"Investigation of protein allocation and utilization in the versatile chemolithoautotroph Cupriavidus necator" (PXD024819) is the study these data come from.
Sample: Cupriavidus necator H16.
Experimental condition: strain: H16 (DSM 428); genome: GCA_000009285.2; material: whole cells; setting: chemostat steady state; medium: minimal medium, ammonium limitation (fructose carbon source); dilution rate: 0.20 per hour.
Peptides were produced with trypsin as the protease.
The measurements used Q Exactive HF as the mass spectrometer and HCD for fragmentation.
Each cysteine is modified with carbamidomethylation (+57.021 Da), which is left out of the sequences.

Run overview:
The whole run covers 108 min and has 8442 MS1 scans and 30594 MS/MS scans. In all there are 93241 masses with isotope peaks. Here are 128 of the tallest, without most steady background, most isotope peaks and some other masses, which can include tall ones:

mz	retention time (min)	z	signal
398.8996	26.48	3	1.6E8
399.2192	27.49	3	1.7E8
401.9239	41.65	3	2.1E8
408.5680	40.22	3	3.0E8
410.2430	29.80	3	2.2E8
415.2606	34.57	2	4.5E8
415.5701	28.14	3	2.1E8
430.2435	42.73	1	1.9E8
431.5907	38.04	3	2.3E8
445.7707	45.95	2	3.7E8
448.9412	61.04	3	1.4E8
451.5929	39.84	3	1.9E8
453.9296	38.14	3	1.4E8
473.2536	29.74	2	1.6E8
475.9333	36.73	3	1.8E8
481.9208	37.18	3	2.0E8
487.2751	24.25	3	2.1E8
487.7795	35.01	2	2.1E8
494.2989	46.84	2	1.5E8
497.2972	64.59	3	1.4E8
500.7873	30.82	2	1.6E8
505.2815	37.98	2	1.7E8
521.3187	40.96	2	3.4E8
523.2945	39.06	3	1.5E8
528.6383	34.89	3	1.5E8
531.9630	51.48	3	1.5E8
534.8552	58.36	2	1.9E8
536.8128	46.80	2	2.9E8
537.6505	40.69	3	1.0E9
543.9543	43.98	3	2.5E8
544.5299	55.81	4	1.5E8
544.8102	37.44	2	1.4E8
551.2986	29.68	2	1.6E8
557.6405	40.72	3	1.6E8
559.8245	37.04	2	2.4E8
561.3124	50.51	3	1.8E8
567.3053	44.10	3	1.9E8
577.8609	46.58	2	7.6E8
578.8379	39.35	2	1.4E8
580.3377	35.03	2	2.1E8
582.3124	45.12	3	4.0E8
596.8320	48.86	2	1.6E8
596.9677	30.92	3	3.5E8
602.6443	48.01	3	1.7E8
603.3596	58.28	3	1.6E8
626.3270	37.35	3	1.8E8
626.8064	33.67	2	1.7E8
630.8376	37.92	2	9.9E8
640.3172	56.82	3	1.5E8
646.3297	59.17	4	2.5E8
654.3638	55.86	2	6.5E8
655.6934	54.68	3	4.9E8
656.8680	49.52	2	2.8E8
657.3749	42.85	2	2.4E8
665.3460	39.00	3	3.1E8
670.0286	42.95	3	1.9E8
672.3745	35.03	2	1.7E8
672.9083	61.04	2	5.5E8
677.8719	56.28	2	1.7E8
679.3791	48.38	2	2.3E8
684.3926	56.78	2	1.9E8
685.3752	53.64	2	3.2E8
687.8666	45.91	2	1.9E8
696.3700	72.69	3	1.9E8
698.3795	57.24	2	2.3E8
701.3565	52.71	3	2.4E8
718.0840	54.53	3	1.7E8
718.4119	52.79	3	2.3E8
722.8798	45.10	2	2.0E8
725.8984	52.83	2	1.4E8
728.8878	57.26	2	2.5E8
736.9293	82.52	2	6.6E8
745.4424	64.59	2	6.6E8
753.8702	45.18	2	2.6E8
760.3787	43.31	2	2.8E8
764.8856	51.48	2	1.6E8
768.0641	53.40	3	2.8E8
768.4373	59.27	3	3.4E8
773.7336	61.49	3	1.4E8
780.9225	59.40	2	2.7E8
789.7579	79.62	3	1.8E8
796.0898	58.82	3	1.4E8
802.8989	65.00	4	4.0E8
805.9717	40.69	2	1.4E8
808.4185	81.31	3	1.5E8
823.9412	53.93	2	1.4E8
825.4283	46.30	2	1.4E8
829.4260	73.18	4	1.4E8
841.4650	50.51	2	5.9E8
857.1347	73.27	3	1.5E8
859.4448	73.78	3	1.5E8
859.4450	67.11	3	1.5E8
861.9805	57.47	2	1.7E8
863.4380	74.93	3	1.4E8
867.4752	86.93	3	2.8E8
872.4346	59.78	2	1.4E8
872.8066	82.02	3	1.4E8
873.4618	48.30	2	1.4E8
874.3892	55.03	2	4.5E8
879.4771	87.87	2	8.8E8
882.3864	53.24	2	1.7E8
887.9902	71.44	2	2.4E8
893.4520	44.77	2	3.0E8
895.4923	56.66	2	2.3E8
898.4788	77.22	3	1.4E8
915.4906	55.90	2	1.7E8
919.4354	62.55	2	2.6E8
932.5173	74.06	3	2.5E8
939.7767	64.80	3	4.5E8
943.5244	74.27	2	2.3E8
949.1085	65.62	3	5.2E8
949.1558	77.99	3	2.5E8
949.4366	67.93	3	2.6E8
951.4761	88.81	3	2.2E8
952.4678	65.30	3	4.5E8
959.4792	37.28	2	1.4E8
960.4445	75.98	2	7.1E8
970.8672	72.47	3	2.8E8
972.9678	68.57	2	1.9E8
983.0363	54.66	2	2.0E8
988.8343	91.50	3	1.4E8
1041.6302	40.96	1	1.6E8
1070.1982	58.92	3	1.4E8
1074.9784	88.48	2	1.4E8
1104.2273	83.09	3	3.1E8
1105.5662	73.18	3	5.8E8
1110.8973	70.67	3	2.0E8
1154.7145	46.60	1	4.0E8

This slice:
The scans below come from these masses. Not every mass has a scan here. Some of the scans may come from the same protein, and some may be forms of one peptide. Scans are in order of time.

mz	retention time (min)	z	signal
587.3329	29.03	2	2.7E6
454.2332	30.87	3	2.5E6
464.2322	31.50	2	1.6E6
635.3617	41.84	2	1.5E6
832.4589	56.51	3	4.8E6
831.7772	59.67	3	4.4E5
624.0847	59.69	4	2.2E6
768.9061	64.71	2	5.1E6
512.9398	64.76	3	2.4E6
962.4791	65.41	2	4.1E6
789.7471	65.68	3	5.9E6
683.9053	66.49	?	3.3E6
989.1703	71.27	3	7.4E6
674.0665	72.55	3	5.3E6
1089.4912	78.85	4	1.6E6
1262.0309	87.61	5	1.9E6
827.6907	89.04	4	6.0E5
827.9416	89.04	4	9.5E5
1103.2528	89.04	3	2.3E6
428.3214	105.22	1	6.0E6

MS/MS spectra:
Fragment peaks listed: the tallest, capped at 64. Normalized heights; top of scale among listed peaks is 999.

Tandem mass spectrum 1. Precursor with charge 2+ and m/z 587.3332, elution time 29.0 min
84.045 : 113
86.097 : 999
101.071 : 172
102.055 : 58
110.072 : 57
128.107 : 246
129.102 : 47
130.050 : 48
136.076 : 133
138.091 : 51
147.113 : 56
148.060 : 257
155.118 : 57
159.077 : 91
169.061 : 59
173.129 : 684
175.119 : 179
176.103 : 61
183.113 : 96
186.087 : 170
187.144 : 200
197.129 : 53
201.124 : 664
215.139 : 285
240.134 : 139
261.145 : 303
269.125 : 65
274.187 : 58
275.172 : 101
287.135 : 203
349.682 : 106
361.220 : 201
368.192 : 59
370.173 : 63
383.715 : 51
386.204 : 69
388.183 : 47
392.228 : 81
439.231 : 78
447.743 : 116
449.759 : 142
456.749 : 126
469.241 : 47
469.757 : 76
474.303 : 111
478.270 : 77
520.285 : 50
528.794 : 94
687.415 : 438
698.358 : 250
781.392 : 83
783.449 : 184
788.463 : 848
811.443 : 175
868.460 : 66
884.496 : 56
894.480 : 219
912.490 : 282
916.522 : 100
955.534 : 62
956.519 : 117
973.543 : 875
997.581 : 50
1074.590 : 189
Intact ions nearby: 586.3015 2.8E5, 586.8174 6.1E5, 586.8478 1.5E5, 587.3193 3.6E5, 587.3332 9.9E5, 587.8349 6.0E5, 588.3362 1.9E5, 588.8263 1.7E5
Call: VTGQTVNLSVR (secure, 99%)
Source protein: Transcriptional regulator, IclR-family (H16_A1389, Q0KBU6)
Fragment matches: 175.119 (y1), 274.187 (y2), 361.220 (y3), 474.303 (y4), 687.415 (y6), 788.463 (y7), 916.522 (y8), 973.543 (y9), 1074.590 (y10), 201.124 (b2), 386.204 (b4), 449.759 (y8-H2O^2), 955.534 (y9-H2O), 956.519 (y9-NH3), 478.270 (y9-H2O^2), 528.794 (y10-H2O^2), 183.113 (b2-H2O), 240.134 (b3-H2O), 368.192 (b4-H2O), 469.241 (b5-H2O), 173.129 (a2), 159.077 (int(TG)), 186.087 (int(GQ)), 269.125 (int(TGQ-H2O)), 287.135 (int(TGQ)), 388.183 (int(TGQT)), 84.045 (immonium Q-NH3), 86.097 (immonium L/I), 101.071 (immonium Q)

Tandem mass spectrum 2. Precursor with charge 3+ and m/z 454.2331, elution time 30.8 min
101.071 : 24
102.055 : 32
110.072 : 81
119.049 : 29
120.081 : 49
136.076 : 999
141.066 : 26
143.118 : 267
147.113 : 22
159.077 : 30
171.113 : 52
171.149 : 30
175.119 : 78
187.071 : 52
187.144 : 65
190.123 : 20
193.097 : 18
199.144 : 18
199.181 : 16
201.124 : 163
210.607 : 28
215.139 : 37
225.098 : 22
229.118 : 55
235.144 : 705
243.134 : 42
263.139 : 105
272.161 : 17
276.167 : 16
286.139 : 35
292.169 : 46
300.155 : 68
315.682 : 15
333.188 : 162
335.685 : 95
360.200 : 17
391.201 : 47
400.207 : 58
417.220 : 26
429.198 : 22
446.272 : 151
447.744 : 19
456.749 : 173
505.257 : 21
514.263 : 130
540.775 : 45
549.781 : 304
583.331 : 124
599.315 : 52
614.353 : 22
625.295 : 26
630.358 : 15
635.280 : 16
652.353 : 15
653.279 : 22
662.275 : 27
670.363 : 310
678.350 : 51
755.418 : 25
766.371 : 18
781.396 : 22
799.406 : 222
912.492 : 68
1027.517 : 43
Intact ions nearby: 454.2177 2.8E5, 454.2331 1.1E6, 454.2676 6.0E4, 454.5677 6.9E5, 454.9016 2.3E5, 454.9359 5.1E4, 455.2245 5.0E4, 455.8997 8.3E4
Call: YVADLESHLGTR (secure, 99%)
Source protein: LysR family transcriptional regulator (H16_A3705, Q0K5G0)
Fragment matches: 175.119 (y1), 276.167 (y2), 333.188 (y3), 446.272 (y4), 583.331 (y5), 292.169 (y5^2), 670.363 (y6), 335.685 (y6^2), 799.406 (y7), 400.207 (y7^2), 912.492 (y8), 456.749 (y8^2), 1027.517 (y9), 514.263 (y9^2), 549.781 (y10^2), 599.315 (y11^2), 263.139 (b2), 652.353 (y6-H2O), 781.396 (y7-H2O), 391.201 (y7-H2O^2), 447.744 (y8-H2O^2), 505.257 (y9-H2O^2), 540.775 (y10-H2O^2), 235.144 (a2), 141.066 (int(GT-H2O)), 143.118 (int(VA-CO)), 159.077 (int(GT)), 171.113 (int(VA)), 187.071 (int(AD)), 201.124 (int(DL-CO)), 215.139 (int(LE-CO)), 225.098 (int(SH)), 229.118 (int(DL)), 243.134 (int(LE)), 272.161 (int(LGT)), 286.139 (int(VAD)), 300.155 (int(ADL)), 429.198 (int(ADLE)), 102.055 (immonium E), 110.072 (immonium H), 136.076 (immonium Y)

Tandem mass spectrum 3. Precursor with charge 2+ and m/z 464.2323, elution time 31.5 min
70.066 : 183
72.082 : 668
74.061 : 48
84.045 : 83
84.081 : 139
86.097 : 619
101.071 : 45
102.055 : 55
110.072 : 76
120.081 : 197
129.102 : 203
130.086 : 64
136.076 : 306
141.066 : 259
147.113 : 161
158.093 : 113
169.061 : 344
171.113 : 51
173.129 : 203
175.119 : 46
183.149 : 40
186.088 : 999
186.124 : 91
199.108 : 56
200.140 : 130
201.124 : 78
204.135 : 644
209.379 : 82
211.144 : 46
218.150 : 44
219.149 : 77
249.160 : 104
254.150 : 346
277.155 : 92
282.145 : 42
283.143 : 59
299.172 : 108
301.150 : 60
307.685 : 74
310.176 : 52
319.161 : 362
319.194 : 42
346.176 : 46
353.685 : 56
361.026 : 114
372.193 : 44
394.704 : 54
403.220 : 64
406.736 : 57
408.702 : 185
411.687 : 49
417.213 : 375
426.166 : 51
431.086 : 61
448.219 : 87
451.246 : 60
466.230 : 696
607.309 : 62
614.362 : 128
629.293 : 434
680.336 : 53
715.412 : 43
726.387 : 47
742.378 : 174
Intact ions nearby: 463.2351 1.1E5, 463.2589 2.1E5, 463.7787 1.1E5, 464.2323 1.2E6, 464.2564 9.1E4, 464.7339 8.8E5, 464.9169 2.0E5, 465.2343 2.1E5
Call: ANLYFDGK (secure, 99%)
Source protein: Pyrimidine/purine nucleoside phosphorylase (ppnP, Q0K784)
Fragment matches: 147.113 (y1), 204.135 (y2), 319.161 (y3), 466.230 (y4), 629.293 (y5), 742.378 (y6), 186.088 (b2), 299.172 (b3), 129.102 (y1-H2O), 130.086 (y1-NH3), 186.124 (y2-H2O), 301.150 (y3-H2O), 448.219 (y4-H2O), 169.061 (b2-NH3), 282.145 (b3-NH3), 158.093 (a2), 249.160 (int(LY-CO)), 277.155 (int(LY)), 426.166 (int(YFD)), 84.081 (immonium K-NH3), 86.097 (immonium L/I), 120.081 (immonium F), 136.076 (immonium Y)

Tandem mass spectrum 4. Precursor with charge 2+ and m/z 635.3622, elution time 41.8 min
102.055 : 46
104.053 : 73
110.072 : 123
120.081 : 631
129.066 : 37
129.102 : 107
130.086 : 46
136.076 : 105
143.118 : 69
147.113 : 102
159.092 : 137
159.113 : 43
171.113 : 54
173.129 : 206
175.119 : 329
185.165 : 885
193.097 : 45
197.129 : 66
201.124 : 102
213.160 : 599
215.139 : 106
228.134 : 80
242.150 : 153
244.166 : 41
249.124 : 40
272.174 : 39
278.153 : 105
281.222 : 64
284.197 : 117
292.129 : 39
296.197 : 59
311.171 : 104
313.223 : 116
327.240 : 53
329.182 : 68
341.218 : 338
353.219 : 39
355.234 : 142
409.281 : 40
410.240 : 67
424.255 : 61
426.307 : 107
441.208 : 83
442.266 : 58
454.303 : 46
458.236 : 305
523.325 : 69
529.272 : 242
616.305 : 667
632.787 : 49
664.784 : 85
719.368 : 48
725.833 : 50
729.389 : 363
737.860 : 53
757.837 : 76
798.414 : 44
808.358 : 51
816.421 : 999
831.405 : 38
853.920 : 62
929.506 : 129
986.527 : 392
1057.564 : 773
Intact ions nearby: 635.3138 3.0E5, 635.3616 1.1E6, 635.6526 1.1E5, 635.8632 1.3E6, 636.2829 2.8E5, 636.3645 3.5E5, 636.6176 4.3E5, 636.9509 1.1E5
Call: LVAGLSLSAPADR (secure, 99%)
Source protein: Transcriptional regulator, IclR-family (H16_A1389, Q0KBU6)
Fragment matches: 175.119 (y1), 458.236 (y4), 529.272 (y5), 616.305 (y6), 729.389 (y7), 816.421 (y8), 929.506 (y9), 986.527 (y10), 1057.564 (y11), 213.160 (b2), 284.197 (b3), 341.218 (b4), 454.303 (b5), 441.208 (y4-NH3), 798.414 (y8-H2O), 523.325 (b6-H2O), 185.165 (a2), 313.223 (a4), 426.307 (a5), 129.066 (int(AG)), 143.118 (int(VA-CO)), 171.113 (int(VA)), 173.129 (int(LS-CO)), 201.124 (int(LS)), 228.134 (int(VAG)), 242.150 (int(AGL)), 329.182 (int(AGLS))

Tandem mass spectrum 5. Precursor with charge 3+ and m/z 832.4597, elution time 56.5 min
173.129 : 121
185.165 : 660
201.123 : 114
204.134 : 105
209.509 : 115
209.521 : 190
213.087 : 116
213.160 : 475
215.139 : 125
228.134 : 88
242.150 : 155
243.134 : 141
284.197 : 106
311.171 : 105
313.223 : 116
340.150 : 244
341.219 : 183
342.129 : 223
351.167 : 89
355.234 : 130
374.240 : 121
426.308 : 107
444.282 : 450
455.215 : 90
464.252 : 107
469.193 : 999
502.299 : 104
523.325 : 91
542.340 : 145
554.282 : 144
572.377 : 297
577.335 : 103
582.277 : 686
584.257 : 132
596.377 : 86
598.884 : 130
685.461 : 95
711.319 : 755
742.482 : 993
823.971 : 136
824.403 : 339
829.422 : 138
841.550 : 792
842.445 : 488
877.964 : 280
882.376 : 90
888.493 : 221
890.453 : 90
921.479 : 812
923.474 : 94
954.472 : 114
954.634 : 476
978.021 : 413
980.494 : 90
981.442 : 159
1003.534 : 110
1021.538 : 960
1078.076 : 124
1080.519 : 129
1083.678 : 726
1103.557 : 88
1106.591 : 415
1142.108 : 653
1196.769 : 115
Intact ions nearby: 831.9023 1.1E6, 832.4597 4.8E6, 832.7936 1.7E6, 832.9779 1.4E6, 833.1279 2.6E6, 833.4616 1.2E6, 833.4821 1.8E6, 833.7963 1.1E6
Compared with scan 4, the neutral mass is about 1225.65 Da heavier. Recurring here: scan 4's b2, b3 and b4.
Call: LVAGLSLSAPADRLQDSWLQNLK (secure, 99%)
Source protein: Transcriptional regulator, IclR-family (H16_A1389, Q0KBU6)
Fragment matches: 374.240 (y3), 502.299 (y4), 888.493 (y7), 842.445 (y14^2), 877.964 (y15^2), 921.479 (y16^2), 978.021 (y17^2), 1021.538 (y18^2), 1078.076 (y19^2), 1106.591 (y20^2), 1142.108 (y21^2), 213.160 (b2), 284.197 (b3), 341.219 (b4), 523.325 (b6-H2O), 185.165 (a2), 313.223 (a4), 228.134 (int(VAG)), 242.150 (int(AGL))

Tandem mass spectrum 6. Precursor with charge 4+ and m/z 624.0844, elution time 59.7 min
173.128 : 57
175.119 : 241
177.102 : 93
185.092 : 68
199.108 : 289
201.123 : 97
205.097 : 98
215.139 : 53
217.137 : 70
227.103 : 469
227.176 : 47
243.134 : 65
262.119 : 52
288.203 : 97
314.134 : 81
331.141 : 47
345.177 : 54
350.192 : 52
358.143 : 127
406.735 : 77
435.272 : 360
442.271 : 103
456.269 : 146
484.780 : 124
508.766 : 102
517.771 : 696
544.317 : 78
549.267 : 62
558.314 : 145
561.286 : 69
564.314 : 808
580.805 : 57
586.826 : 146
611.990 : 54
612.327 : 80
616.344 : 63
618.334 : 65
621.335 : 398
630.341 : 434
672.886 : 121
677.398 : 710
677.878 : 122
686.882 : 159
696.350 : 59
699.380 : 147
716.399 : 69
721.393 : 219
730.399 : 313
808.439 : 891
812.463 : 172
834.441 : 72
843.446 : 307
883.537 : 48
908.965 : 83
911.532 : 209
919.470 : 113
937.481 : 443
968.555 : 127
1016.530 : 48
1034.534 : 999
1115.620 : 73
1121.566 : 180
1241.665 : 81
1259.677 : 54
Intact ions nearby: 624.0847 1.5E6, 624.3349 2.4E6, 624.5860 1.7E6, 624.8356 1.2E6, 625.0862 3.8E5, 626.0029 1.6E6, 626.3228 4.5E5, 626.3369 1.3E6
Call: KLRGEDLVGFGSLSPEMLEFLR (secure, 99%)
Source protein: Flp pilus assembly ATPase CpaF (cpaF3, Q0KCZ5)
Fragment matches: 175.119 (y1), 288.203 (y2), 435.272 (y3), 564.314 (y4), 677.398 (y5), 808.439 (y6), 937.481 (y7), 1034.534 (y8), 517.771 (y8^2), 1121.566 (y9), 561.286 (y9^2), 699.380 (b6), 350.192 (b6^2), 812.463 (b7), 406.735 (b7^2), 911.532 (b8), 456.269 (b8^2), 968.555 (b9), 484.780 (b9^2), 1115.620 (b10), 558.314 (b10^2), 586.826 (b11^2), 1259.677 (b12), 630.341 (b12^2), 686.882 (b13^2), 730.399 (b14^2), 843.446 (b16^2), 908.965 (b17^2), 919.470 (y7-H2O), 1016.530 (y8-H2O), 508.766 (y8-H2O^2), 1241.665 (b12-H2O), 621.335 (b12-H2O^2), 677.878 (b13-H2O^2), 721.393 (b14-H2O^2), 834.441 (b16-H2O^2), 883.537 (a8), 173.128 (int(SL-CO)), 177.102 (int(GF-CO)), 185.092 (int(SP)), 199.108 (int(PE-CO)), 201.123 (int(SL)), 205.097 (int(GF)), 215.139 (int(LE-CO)), 227.103 (int(PE)), 243.134 (int(LE)), 262.119 (int(GFG)), 314.134 (int(SPE)), 345.177 (int(GSLS)), 358.143 (int(PEM))

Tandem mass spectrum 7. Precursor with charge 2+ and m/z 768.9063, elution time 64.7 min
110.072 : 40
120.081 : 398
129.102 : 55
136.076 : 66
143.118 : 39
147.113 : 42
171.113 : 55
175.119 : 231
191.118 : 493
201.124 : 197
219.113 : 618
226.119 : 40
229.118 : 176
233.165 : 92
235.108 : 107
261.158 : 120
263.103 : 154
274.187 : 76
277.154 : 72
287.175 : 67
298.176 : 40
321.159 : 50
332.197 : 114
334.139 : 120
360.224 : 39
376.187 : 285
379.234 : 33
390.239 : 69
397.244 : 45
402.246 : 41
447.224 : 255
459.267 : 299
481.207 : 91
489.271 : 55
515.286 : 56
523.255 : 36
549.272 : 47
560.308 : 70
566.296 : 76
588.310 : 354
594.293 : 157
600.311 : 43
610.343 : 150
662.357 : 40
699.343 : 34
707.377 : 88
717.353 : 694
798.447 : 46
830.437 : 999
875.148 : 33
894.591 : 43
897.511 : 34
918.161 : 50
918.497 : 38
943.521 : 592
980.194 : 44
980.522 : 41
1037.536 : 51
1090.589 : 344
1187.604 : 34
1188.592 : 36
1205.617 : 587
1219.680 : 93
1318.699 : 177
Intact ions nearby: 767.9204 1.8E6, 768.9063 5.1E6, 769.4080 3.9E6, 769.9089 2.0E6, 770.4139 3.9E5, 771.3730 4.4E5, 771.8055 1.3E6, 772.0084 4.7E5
Call: AFIDFLLEEGQVR (secure, 99%)
Source protein: LysR family transcriptional regulator (H16_A3705, Q0K5G0)
Fragment matches: 175.119 (y1), 274.187 (y2), 402.246 (y3), 459.267 (y4), 588.310 (y5), 717.353 (y6), 830.437 (y7), 943.521 (y8), 1090.589 (y9), 1205.617 (y10), 1318.699 (y11), 219.113 (b2), 332.197 (b3), 447.224 (b4), 594.293 (b5), 707.377 (b6), 699.343 (y6-H2O), 1187.604 (y10-H2O), 1188.592 (y10-NH3), 191.118 (a2), 566.296 (a5), 201.124 (int(ID-CO)), 229.118 (int(ID)), 233.165 (int(FI-CO)), 235.108 (int(DF-CO)), 261.158 (int(FI)), 263.103 (int(DF)), 376.187 (int(FID)), 489.271 (int(IDFL)), 523.255 (int(FIDF)), 120.081 (immonium F)

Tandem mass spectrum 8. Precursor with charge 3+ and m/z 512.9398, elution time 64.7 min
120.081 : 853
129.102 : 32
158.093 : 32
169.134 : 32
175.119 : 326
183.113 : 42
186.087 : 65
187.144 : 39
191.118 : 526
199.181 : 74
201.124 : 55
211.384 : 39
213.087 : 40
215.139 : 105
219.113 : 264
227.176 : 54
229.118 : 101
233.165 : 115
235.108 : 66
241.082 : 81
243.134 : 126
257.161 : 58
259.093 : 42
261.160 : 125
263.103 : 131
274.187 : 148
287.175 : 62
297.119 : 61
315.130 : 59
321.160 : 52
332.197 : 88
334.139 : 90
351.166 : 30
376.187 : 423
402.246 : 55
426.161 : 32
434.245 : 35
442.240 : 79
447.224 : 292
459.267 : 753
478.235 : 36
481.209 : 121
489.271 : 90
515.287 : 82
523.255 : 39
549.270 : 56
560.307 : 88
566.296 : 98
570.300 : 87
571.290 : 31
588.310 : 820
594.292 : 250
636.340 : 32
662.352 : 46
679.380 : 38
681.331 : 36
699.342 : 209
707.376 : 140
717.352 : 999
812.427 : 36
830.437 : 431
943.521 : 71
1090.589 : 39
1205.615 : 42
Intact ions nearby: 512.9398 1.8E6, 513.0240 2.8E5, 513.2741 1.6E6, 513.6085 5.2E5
The same neutral mass as scan 7, at another charge and at about the same time. The peaks in common include scan 7's y3, y4, y5, y6, y7, y8, y9 and y10.
Call: AFIDFLLEEGQVR (secure, 99%)
Source protein: LysR family transcriptional regulator (H16_A3705, Q0K5G0)
Fragment matches: 175.119 (y1), 274.187 (y2), 402.246 (y3), 459.267 (y4), 588.310 (y5), 717.352 (y6), 830.437 (y7), 943.521 (y8), 1090.589 (y9), 1205.615 (y10), 219.113 (b2), 332.197 (b3), 447.224 (b4), 594.292 (b5), 707.376 (b6), 158.093 (y1-NH3), 257.161 (y2-NH3), 442.240 (y4-NH3), 570.300 (y5-H2O), 699.342 (y6-H2O), 812.427 (y7-H2O), 191.118 (a2), 566.296 (a5), 679.380 (a6), 186.087 (int(GQ)), 199.181 (int(LL-CO)), 201.124 (int(ID-CO)), 215.139 (int(LE-CO)), 227.176 (int(LL)), 229.118 (int(ID)), 233.165 (int(FI-CO)), 235.108 (int(DF-CO)), 241.082 (int(EE-H2O)), 243.134 (int(LE)), 259.093 (int(EE)), 261.160 (int(FI)), 263.103 (int(DF)), 297.119 (int(EGQ-H2O)), 315.130 (int(EGQ)), 376.187 (int(FID)), 489.271 (int(IDFL)), 523.255 (int(FIDF)), 120.081 (immonium F)

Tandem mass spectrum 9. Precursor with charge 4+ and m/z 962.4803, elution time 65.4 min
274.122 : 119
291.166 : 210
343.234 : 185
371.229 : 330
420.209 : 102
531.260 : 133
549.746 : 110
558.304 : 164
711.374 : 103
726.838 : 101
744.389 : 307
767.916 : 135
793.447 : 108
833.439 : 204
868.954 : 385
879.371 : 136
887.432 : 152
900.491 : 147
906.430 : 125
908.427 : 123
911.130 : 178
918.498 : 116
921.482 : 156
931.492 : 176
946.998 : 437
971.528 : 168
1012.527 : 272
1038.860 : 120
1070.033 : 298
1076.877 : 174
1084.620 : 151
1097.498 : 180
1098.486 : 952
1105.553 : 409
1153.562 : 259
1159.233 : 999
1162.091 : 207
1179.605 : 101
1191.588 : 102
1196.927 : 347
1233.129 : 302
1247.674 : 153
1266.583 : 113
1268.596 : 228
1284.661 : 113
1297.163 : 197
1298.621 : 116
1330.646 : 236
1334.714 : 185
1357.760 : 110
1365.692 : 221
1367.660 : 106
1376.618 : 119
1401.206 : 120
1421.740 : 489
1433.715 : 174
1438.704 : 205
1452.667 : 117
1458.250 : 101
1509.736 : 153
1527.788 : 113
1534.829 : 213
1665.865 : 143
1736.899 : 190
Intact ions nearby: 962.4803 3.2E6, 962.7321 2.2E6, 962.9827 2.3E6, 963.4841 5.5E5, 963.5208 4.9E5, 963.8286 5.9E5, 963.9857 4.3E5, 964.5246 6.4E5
Call: SGLLCSNAELAHQAALADMGVAMLSSYLARPNIESGK as its M+1 isotope (secure, 99%)
Source protein: LysR family transcriptional regulator (H16_A3705, Q0K5G0)
Fragment matches: 291.166 (y3), 420.209 (y4), 744.389 (y7), 900.491 (y8), 971.528 (y9), 1084.620 (y10), 1247.674 (y11), 1334.714 (y12), 1421.740 (y13), 711.374 (y13^2), 1534.829 (y14), 767.916 (y14^2), 1665.865 (y15), 833.439 (y15^2), 1736.899 (y16), 868.954 (y16^2), 946.998 (y18^2), 1012.527 (y19^2), 1070.033 (y20^2), 1105.553 (y21^2), 1162.091 (y22^2), 1233.129 (y24^2), 1297.163 (y25^2), 1365.692 (y26^2), 1401.206 (y27^2), 1038.860 (y30^3), 1076.877 (y31^3), 1159.233 (y33^3), 1196.927 (y34^3), 371.229 (b4), 531.260 (b5), 343.234 (a4), 274.122 (int(LC))

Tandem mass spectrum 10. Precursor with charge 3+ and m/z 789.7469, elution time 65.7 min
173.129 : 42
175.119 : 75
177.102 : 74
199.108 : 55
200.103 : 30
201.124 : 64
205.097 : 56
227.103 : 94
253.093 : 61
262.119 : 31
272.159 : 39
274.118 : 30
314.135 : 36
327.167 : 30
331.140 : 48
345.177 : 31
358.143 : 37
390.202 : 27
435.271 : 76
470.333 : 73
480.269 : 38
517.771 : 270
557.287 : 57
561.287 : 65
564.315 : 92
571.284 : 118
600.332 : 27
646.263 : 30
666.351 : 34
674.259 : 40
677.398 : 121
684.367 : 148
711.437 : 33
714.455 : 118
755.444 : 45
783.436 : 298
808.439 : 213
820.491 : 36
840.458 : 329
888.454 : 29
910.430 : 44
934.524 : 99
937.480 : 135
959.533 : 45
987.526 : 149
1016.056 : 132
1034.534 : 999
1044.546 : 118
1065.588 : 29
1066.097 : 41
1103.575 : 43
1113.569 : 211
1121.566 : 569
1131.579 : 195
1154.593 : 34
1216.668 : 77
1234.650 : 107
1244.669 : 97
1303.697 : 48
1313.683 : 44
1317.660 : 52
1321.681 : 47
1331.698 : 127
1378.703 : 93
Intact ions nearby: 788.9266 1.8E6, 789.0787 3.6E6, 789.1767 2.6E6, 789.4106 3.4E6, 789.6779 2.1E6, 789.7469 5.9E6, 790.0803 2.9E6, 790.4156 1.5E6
Call: LRGEDLVGFGSLSPEMLEFLR as its M+2 isotope (secure, 99%)
Source protein: Flp pilus assembly ATPase CpaF (cpaF3, Q0KCZ5)
Fragment matches: 175.119 (y1), 435.271 (y3), 564.315 (y4), 677.398 (y5), 808.439 (y6), 937.480 (y7), 1034.534 (y8), 517.771 (y8^2), 1121.566 (y9), 561.287 (y9^2), 1234.650 (y10), 1321.681 (y11), 1378.703 (y12), 571.284 (b5), 684.367 (b6), 783.436 (b7), 840.458 (b8), 987.526 (b9), 1044.546 (b10), 1131.579 (b11), 1244.669 (b12), 1331.698 (b13), 666.351 (b13^2), 1113.569 (b11-H2O), 557.287 (b11-H2O^2), 1313.683 (b13-H2O), 755.444 (a7), 959.533 (a9), 1216.668 (a12), 1303.697 (a13), 173.129 (int(SL-CO)), 177.102 (int(GF-CO)), 199.108 (int(PE-CO)), 201.124 (int(SL)), 205.097 (int(GF)), 227.103 (int(PE)), 262.119 (int(GFG)), 314.135 (int(SPE)), 345.177 (int(GSLS)), 358.143 (int(PEM)), 390.202 (int(LEF))

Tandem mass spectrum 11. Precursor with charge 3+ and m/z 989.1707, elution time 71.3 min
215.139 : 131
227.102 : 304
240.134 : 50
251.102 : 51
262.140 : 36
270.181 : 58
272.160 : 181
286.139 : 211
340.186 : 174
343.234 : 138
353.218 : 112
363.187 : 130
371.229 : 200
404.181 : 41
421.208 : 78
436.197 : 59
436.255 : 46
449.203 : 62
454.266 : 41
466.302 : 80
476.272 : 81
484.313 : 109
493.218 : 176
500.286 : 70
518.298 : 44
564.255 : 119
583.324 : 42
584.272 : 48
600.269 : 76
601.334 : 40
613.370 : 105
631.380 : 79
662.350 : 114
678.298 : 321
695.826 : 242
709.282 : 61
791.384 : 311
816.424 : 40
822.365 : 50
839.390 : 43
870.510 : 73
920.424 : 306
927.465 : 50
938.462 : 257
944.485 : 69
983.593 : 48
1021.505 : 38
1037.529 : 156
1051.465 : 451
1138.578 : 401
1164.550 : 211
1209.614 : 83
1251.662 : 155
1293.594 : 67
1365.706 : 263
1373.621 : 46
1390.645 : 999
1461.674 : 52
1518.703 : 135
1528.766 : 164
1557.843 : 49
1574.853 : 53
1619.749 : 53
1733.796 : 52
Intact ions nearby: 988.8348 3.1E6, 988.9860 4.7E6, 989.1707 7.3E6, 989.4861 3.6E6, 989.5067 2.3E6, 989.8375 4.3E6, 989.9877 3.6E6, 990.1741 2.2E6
Call: TLGVIFPAALTFNTGAPEIMEINAGTCR as its M+1 isotope (secure, 99%)
Source protein: Pyrimidine/purine nucleoside phosphorylase (ppnP, Q0K784)
Fragment matches: 436.197 (y3), 493.218 (y4), 564.255 (y5), 678.298 (y6), 791.384 (y7), 920.424 (y8), 1051.465 (y9), 1164.550 (y10), 1293.594 (y11), 1390.645 (y12), 695.826 (y12^2), 1461.674 (y13), 1518.703 (y14), 1619.749 (y15), 1733.796 (y16), 215.139 (b2), 272.160 (b3), 371.229 (b4), 484.313 (b5), 631.380 (b6), 870.510 (b9), 983.593 (b10), 1574.853 (b16), 1373.621 (y12-NH3), 353.218 (b4-H2O), 466.302 (b5-H2O), 613.370 (b6-H2O), 1557.843 (b16-NH3), 343.234 (a4), 227.102 (int(PE)), 240.134 (int(PAA)), 270.181 (int(LGV)), 340.186 (int(PEI)), 454.266 (int(PAALT)), 600.269 (int(PEIME)), 601.334 (int(PAALTF))

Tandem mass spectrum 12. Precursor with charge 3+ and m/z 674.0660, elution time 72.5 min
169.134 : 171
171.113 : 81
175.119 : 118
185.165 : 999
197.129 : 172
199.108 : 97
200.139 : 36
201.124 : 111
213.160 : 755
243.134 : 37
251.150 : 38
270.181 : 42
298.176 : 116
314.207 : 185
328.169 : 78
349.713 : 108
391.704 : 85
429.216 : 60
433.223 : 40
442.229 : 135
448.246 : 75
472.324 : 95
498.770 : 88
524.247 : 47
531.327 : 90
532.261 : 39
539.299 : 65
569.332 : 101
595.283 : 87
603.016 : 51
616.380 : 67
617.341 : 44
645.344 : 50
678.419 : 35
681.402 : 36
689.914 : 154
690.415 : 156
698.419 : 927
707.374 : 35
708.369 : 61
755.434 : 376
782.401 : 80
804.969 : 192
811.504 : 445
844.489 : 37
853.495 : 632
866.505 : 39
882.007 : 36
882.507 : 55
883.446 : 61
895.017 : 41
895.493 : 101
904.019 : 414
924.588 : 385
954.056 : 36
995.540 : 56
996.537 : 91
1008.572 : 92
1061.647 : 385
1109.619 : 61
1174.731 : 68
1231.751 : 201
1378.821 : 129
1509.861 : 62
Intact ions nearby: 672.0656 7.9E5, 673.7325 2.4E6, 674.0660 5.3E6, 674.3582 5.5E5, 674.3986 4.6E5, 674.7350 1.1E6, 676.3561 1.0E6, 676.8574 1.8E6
Call: LVTPVMFGLHLLPELLAR as its M+1 isotope (secure, 99%)
Source protein: LysR family transcriptional regulator (H16_A3705, Q0K5G0)
Fragment matches: 175.119 (y1), 472.324 (y4), 698.419 (y6), 349.713 (y6^2), 811.504 (y7), 924.588 (y8), 1061.647 (y9), 531.327 (y9^2), 1174.731 (y10), 1231.751 (y11), 616.380 (y11^2), 1378.821 (y12), 689.914 (y12^2), 1509.861 (y13), 755.434 (y13^2), 804.969 (y14^2), 853.495 (y15^2), 569.332 (y15^3), 904.019 (y16^2), 603.016 (y16^3), 213.160 (b2), 314.207 (b3), 844.489 (y15-H2O^2), 895.017 (y16-H2O^2), 539.299 (b10-H2O^2), 185.165 (a2), 169.134 (int(PV-CO)), 171.113 (int(GL)), 197.129 (int(PV)), 199.108 (int(TP)), 201.124 (int(VT)), 243.134 (int(EL)), 251.150 (int(LH)), 298.176 (int(VTP)), 328.169 (int(PVM)), 429.216 (int(TPVM)), 532.261 (int(PVMFG)), 645.344 (int(PVMFGL)), 690.415 (y12^2 isotope)

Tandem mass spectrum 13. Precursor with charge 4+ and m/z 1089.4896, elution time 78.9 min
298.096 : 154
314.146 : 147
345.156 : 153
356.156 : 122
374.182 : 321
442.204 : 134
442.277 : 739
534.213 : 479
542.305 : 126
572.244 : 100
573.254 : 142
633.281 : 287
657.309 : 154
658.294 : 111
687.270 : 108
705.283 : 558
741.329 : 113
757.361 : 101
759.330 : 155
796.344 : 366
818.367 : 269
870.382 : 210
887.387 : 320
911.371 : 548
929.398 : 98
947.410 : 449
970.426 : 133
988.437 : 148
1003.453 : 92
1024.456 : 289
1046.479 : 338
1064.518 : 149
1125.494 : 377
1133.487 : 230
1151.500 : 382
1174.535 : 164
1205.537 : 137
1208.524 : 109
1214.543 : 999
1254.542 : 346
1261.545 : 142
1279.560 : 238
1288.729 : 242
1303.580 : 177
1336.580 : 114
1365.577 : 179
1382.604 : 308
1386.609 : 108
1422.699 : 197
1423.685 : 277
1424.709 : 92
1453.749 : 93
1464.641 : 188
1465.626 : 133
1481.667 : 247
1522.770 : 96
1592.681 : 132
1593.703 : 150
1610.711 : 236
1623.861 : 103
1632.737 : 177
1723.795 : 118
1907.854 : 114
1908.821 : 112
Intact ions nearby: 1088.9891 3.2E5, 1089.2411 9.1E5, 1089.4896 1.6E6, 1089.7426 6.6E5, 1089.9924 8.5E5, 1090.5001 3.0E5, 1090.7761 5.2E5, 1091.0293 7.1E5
Call: LAGSEDWQTYGAGQQFSVPGNSSFDIEVQETLDYVCHFA as its M+2 isotope (secure, 98%)
Source protein: Pyrimidine/purine nucleoside phosphorylase (ppnP, Q0K784)
Fragment matches: 374.182 (y3), 534.213 (y4), 633.281 (y5), 796.344 (y6), 911.371 (y7), 1024.456 (y8), 1125.494 (y9), 1254.542 (y10), 1382.604 (y11), 1481.667 (y12), 1610.711 (y13), 1723.795 (y14), 1214.543 (y21^2), 573.254 (b6), 759.330 (b7), 887.387 (b8), 988.437 (b9), 1151.500 (b10), 1208.524 (b11), 1279.560 (b12), 1336.580 (b13), 1464.641 (b14), 1592.681 (b15), 1365.577 (y11-NH3), 1593.703 (y13-NH3), 1205.537 (y21-H2O^2), 970.426 (b9-H2O), 1133.487 (b10-H2O), 1261.545 (b12-H2O), 1907.854 (b18-H2O), 1908.821 (b18-NH3), 298.096 (int(CH)), 314.146 (int(GQQ)), 356.156 (int(PGNS))

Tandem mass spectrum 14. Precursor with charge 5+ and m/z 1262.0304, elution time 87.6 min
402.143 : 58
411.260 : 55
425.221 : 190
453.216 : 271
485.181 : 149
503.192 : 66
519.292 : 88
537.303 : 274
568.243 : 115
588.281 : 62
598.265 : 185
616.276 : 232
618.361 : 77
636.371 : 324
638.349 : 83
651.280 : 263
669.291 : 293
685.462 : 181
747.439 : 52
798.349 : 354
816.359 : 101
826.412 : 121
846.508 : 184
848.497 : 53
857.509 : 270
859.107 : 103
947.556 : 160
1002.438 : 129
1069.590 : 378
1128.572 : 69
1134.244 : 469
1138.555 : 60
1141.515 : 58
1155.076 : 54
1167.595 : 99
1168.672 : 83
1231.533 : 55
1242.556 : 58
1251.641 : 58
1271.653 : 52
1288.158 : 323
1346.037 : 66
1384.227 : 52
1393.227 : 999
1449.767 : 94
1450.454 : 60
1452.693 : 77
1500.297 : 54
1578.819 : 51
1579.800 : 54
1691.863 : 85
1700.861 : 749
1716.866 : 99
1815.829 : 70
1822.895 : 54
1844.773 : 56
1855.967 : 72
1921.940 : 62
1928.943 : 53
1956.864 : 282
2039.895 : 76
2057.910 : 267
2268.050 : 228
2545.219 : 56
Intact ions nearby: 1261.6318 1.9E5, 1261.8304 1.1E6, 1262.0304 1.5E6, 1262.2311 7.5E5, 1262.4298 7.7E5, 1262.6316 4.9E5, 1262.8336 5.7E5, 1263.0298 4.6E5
Call: not identified

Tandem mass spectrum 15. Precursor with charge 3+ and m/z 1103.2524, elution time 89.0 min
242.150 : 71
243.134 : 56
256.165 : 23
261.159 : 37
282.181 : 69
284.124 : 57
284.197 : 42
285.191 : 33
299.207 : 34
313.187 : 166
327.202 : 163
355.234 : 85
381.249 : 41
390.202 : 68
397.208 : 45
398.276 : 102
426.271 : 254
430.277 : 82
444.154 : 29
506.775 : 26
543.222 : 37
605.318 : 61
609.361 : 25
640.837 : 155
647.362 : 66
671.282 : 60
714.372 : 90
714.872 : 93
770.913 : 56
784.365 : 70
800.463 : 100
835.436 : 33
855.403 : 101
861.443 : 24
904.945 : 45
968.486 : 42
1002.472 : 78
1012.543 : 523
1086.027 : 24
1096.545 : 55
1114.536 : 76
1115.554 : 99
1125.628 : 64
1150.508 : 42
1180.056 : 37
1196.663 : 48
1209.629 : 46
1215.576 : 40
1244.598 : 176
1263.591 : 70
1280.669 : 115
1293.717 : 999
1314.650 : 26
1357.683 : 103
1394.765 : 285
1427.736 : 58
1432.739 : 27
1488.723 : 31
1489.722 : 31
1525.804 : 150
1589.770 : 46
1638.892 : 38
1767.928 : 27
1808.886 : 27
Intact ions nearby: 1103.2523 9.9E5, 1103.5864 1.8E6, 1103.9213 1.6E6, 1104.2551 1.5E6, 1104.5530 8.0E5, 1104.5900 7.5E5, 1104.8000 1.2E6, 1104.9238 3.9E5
Call: VAAALPGCEVQLAFLELMTPALPDALADLAAR (secure, 99%)
Source protein: Cobalamin biosynthesis CbiX protein (cbiX, Q0K7F2)
Fragment matches: 430.277 (y4), 800.463 (y8), 1012.543 (y10), 506.775 (y10^2), 1125.628 (y11), 1196.663 (y12), 1293.717 (y13), 647.362 (y13^2), 1394.765 (y14), 1525.804 (y15), 1638.892 (y16), 1767.928 (y17), 242.150 (b3), 313.187 (b4), 426.271 (b5), 968.486 (b10), 1096.545 (b11), 1209.629 (b12), 1280.669 (b13), 1427.736 (b14), 1432.739 (y27-H2O^2), 285.191 (a4), 398.276 (a5), 243.134 (int(LE)), 256.165 (int(AAL)), 261.159 (int(FL)), 282.181 (int(ALP)), 284.124 (int(PDA)), 327.202 (int(AAAL)), 390.202 (int(FLE)), 397.208 (int(ALPD)), 444.154 (int(PGCE)), 543.222 (int(PGCEV)), 671.282 (int(PGCEVQ))

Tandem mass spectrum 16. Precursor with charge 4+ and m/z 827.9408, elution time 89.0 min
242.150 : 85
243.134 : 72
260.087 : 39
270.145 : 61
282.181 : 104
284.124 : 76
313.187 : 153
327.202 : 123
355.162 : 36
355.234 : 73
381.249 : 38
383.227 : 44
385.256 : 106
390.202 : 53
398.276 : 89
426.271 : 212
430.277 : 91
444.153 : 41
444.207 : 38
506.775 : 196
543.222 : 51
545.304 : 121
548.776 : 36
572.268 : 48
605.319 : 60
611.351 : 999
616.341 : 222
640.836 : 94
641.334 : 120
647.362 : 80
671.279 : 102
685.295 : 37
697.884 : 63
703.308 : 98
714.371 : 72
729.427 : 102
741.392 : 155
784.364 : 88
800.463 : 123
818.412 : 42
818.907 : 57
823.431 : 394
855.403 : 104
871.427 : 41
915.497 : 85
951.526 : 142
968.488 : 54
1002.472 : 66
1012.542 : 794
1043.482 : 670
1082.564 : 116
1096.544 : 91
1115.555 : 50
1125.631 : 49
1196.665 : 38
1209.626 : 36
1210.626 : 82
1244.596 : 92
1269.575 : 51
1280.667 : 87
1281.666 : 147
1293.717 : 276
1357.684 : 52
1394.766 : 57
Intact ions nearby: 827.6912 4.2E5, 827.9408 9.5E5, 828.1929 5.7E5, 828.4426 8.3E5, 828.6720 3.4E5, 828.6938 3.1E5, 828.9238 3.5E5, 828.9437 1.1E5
Call: VAAALPGCEVQLAFLELMTPALPDALADLAAR as its M+1 isotope (secure, 99%)
Source protein: Cobalamin biosynthesis CbiX protein (cbiX, Q0K7F2)
Fragment matches: 430.277 (y4), 545.304 (y5), 616.341 (y6), 729.427 (y7), 800.463 (y8), 915.497 (y9), 1012.542 (y10), 506.775 (y10^2), 1125.631 (y11), 1196.665 (y12), 1293.717 (y13), 647.362 (y13^2), 1394.766 (y14), 697.884 (y14^2), 242.150 (b3), 313.187 (b4), 426.271 (b5), 968.488 (b10), 1096.544 (b11), 1209.626 (b12), 1280.667 (b13), 398.276 (a5), 823.431 (precursor-NH3^4), 243.134 (int(LE)), 270.145 (int(TPA)), 282.181 (int(ALP)), 284.124 (int(PDA)), 327.202 (int(AAAL)), 383.227 (int(TPAL)), 390.202 (int(FLE)), 444.153 (int(PGCE)), 543.222 (int(PGCEV)), 671.279 (int(PGCEVQ)), 1210.626 (b12 isotope), 1281.666 (b13 isotope)

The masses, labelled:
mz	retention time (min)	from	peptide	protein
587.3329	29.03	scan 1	VTGQTVNLSVR	Transcriptional regulator, IclR-family (Q0KBU6)
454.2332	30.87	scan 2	YVADLESHLGTR	LysR family transcriptional regulator (Q0K5G0)
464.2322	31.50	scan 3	ANLYFDGK	ppnP
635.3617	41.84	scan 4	LVAGLSLSAPADR	Transcriptional regulator, IclR-family (Q0KBU6)
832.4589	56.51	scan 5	LVAGLSLSAPADRLQDSWLQNLK	Transcriptional regulator, IclR-family (Q0KBU6)
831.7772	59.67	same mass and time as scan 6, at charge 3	KLRGEDLVGFGSLSPEMLEFLR	cpaF3
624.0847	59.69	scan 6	KLRGEDLVGFGSLSPEMLEFLR	cpaF3
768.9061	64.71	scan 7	AFIDFLLEEGQVR	LysR family transcriptional regulator (Q0K5G0)
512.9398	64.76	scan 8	AFIDFLLEEGQVR	LysR family transcriptional regulator (Q0K5G0)
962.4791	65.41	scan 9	SGLLCSNAELAHQAALADMGVAMLSSYLARPNIESGK as its M+1 isotope	LysR family transcriptional regulator (Q0K5G0)
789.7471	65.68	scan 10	LRGEDLVGFGSLSPEMLEFLR as its M+2 isotope	cpaF3
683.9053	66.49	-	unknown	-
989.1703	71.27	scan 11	TLGVIFPAALTFNTGAPEIMEINAGTCR as its M+1 isotope	ppnP
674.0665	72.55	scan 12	LVTPVMFGLHLLPELLAR as its M+1 isotope	LysR family transcriptional regulator (Q0K5G0)
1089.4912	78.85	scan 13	LAGSEDWQTYGAGQQFSVPGNSSFDIEVQETLDYVCHFA as its M+2 isotope	ppnP
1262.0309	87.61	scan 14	unknown	-
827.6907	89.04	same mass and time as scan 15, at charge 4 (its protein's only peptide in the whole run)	VAAALPGCEVQLAFLELMTPALPDALADLAAR	cbiX (rests on one peptide)
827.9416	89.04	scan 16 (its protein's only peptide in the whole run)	VAAALPGCEVQLAFLELMTPALPDALADLAAR as its M+1 isotope	cbiX (rests on one peptide)
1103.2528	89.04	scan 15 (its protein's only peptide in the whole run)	VAAALPGCEVQLAFLELMTPALPDALADLAAR	cbiX (rests on one peptide)
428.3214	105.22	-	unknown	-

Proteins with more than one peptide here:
- Scans 1, 4 and 5: 3 peptides of Transcriptional regulator, IclR-family (H16_A1389, Q0KBU6). These scans cover residues 114-124 and 232-254 of its 272 residues.
- Scans 2, 7, 8, 9 and 12: 4 peptides of LysR family transcriptional regulator (H16_A3705, Q0K5G0). These scans cover residues 36-47, 96-113, 217-253 and 284-296 of its 315 residues.
- Scans 3, 11 and 13: 3 peptides of Pyrimidine/purine nucleoside phosphorylase (ppnP, Q0K784). These scans cover residues 15-22, 37-64 and 67-105 of its 105 residues.
- Scans 6 and 10: 2 peptides of Flp pilus assembly ATPase CpaF (cpaF3, Q0KCZ5). These scans cover residues 366-387 of its 619 residues.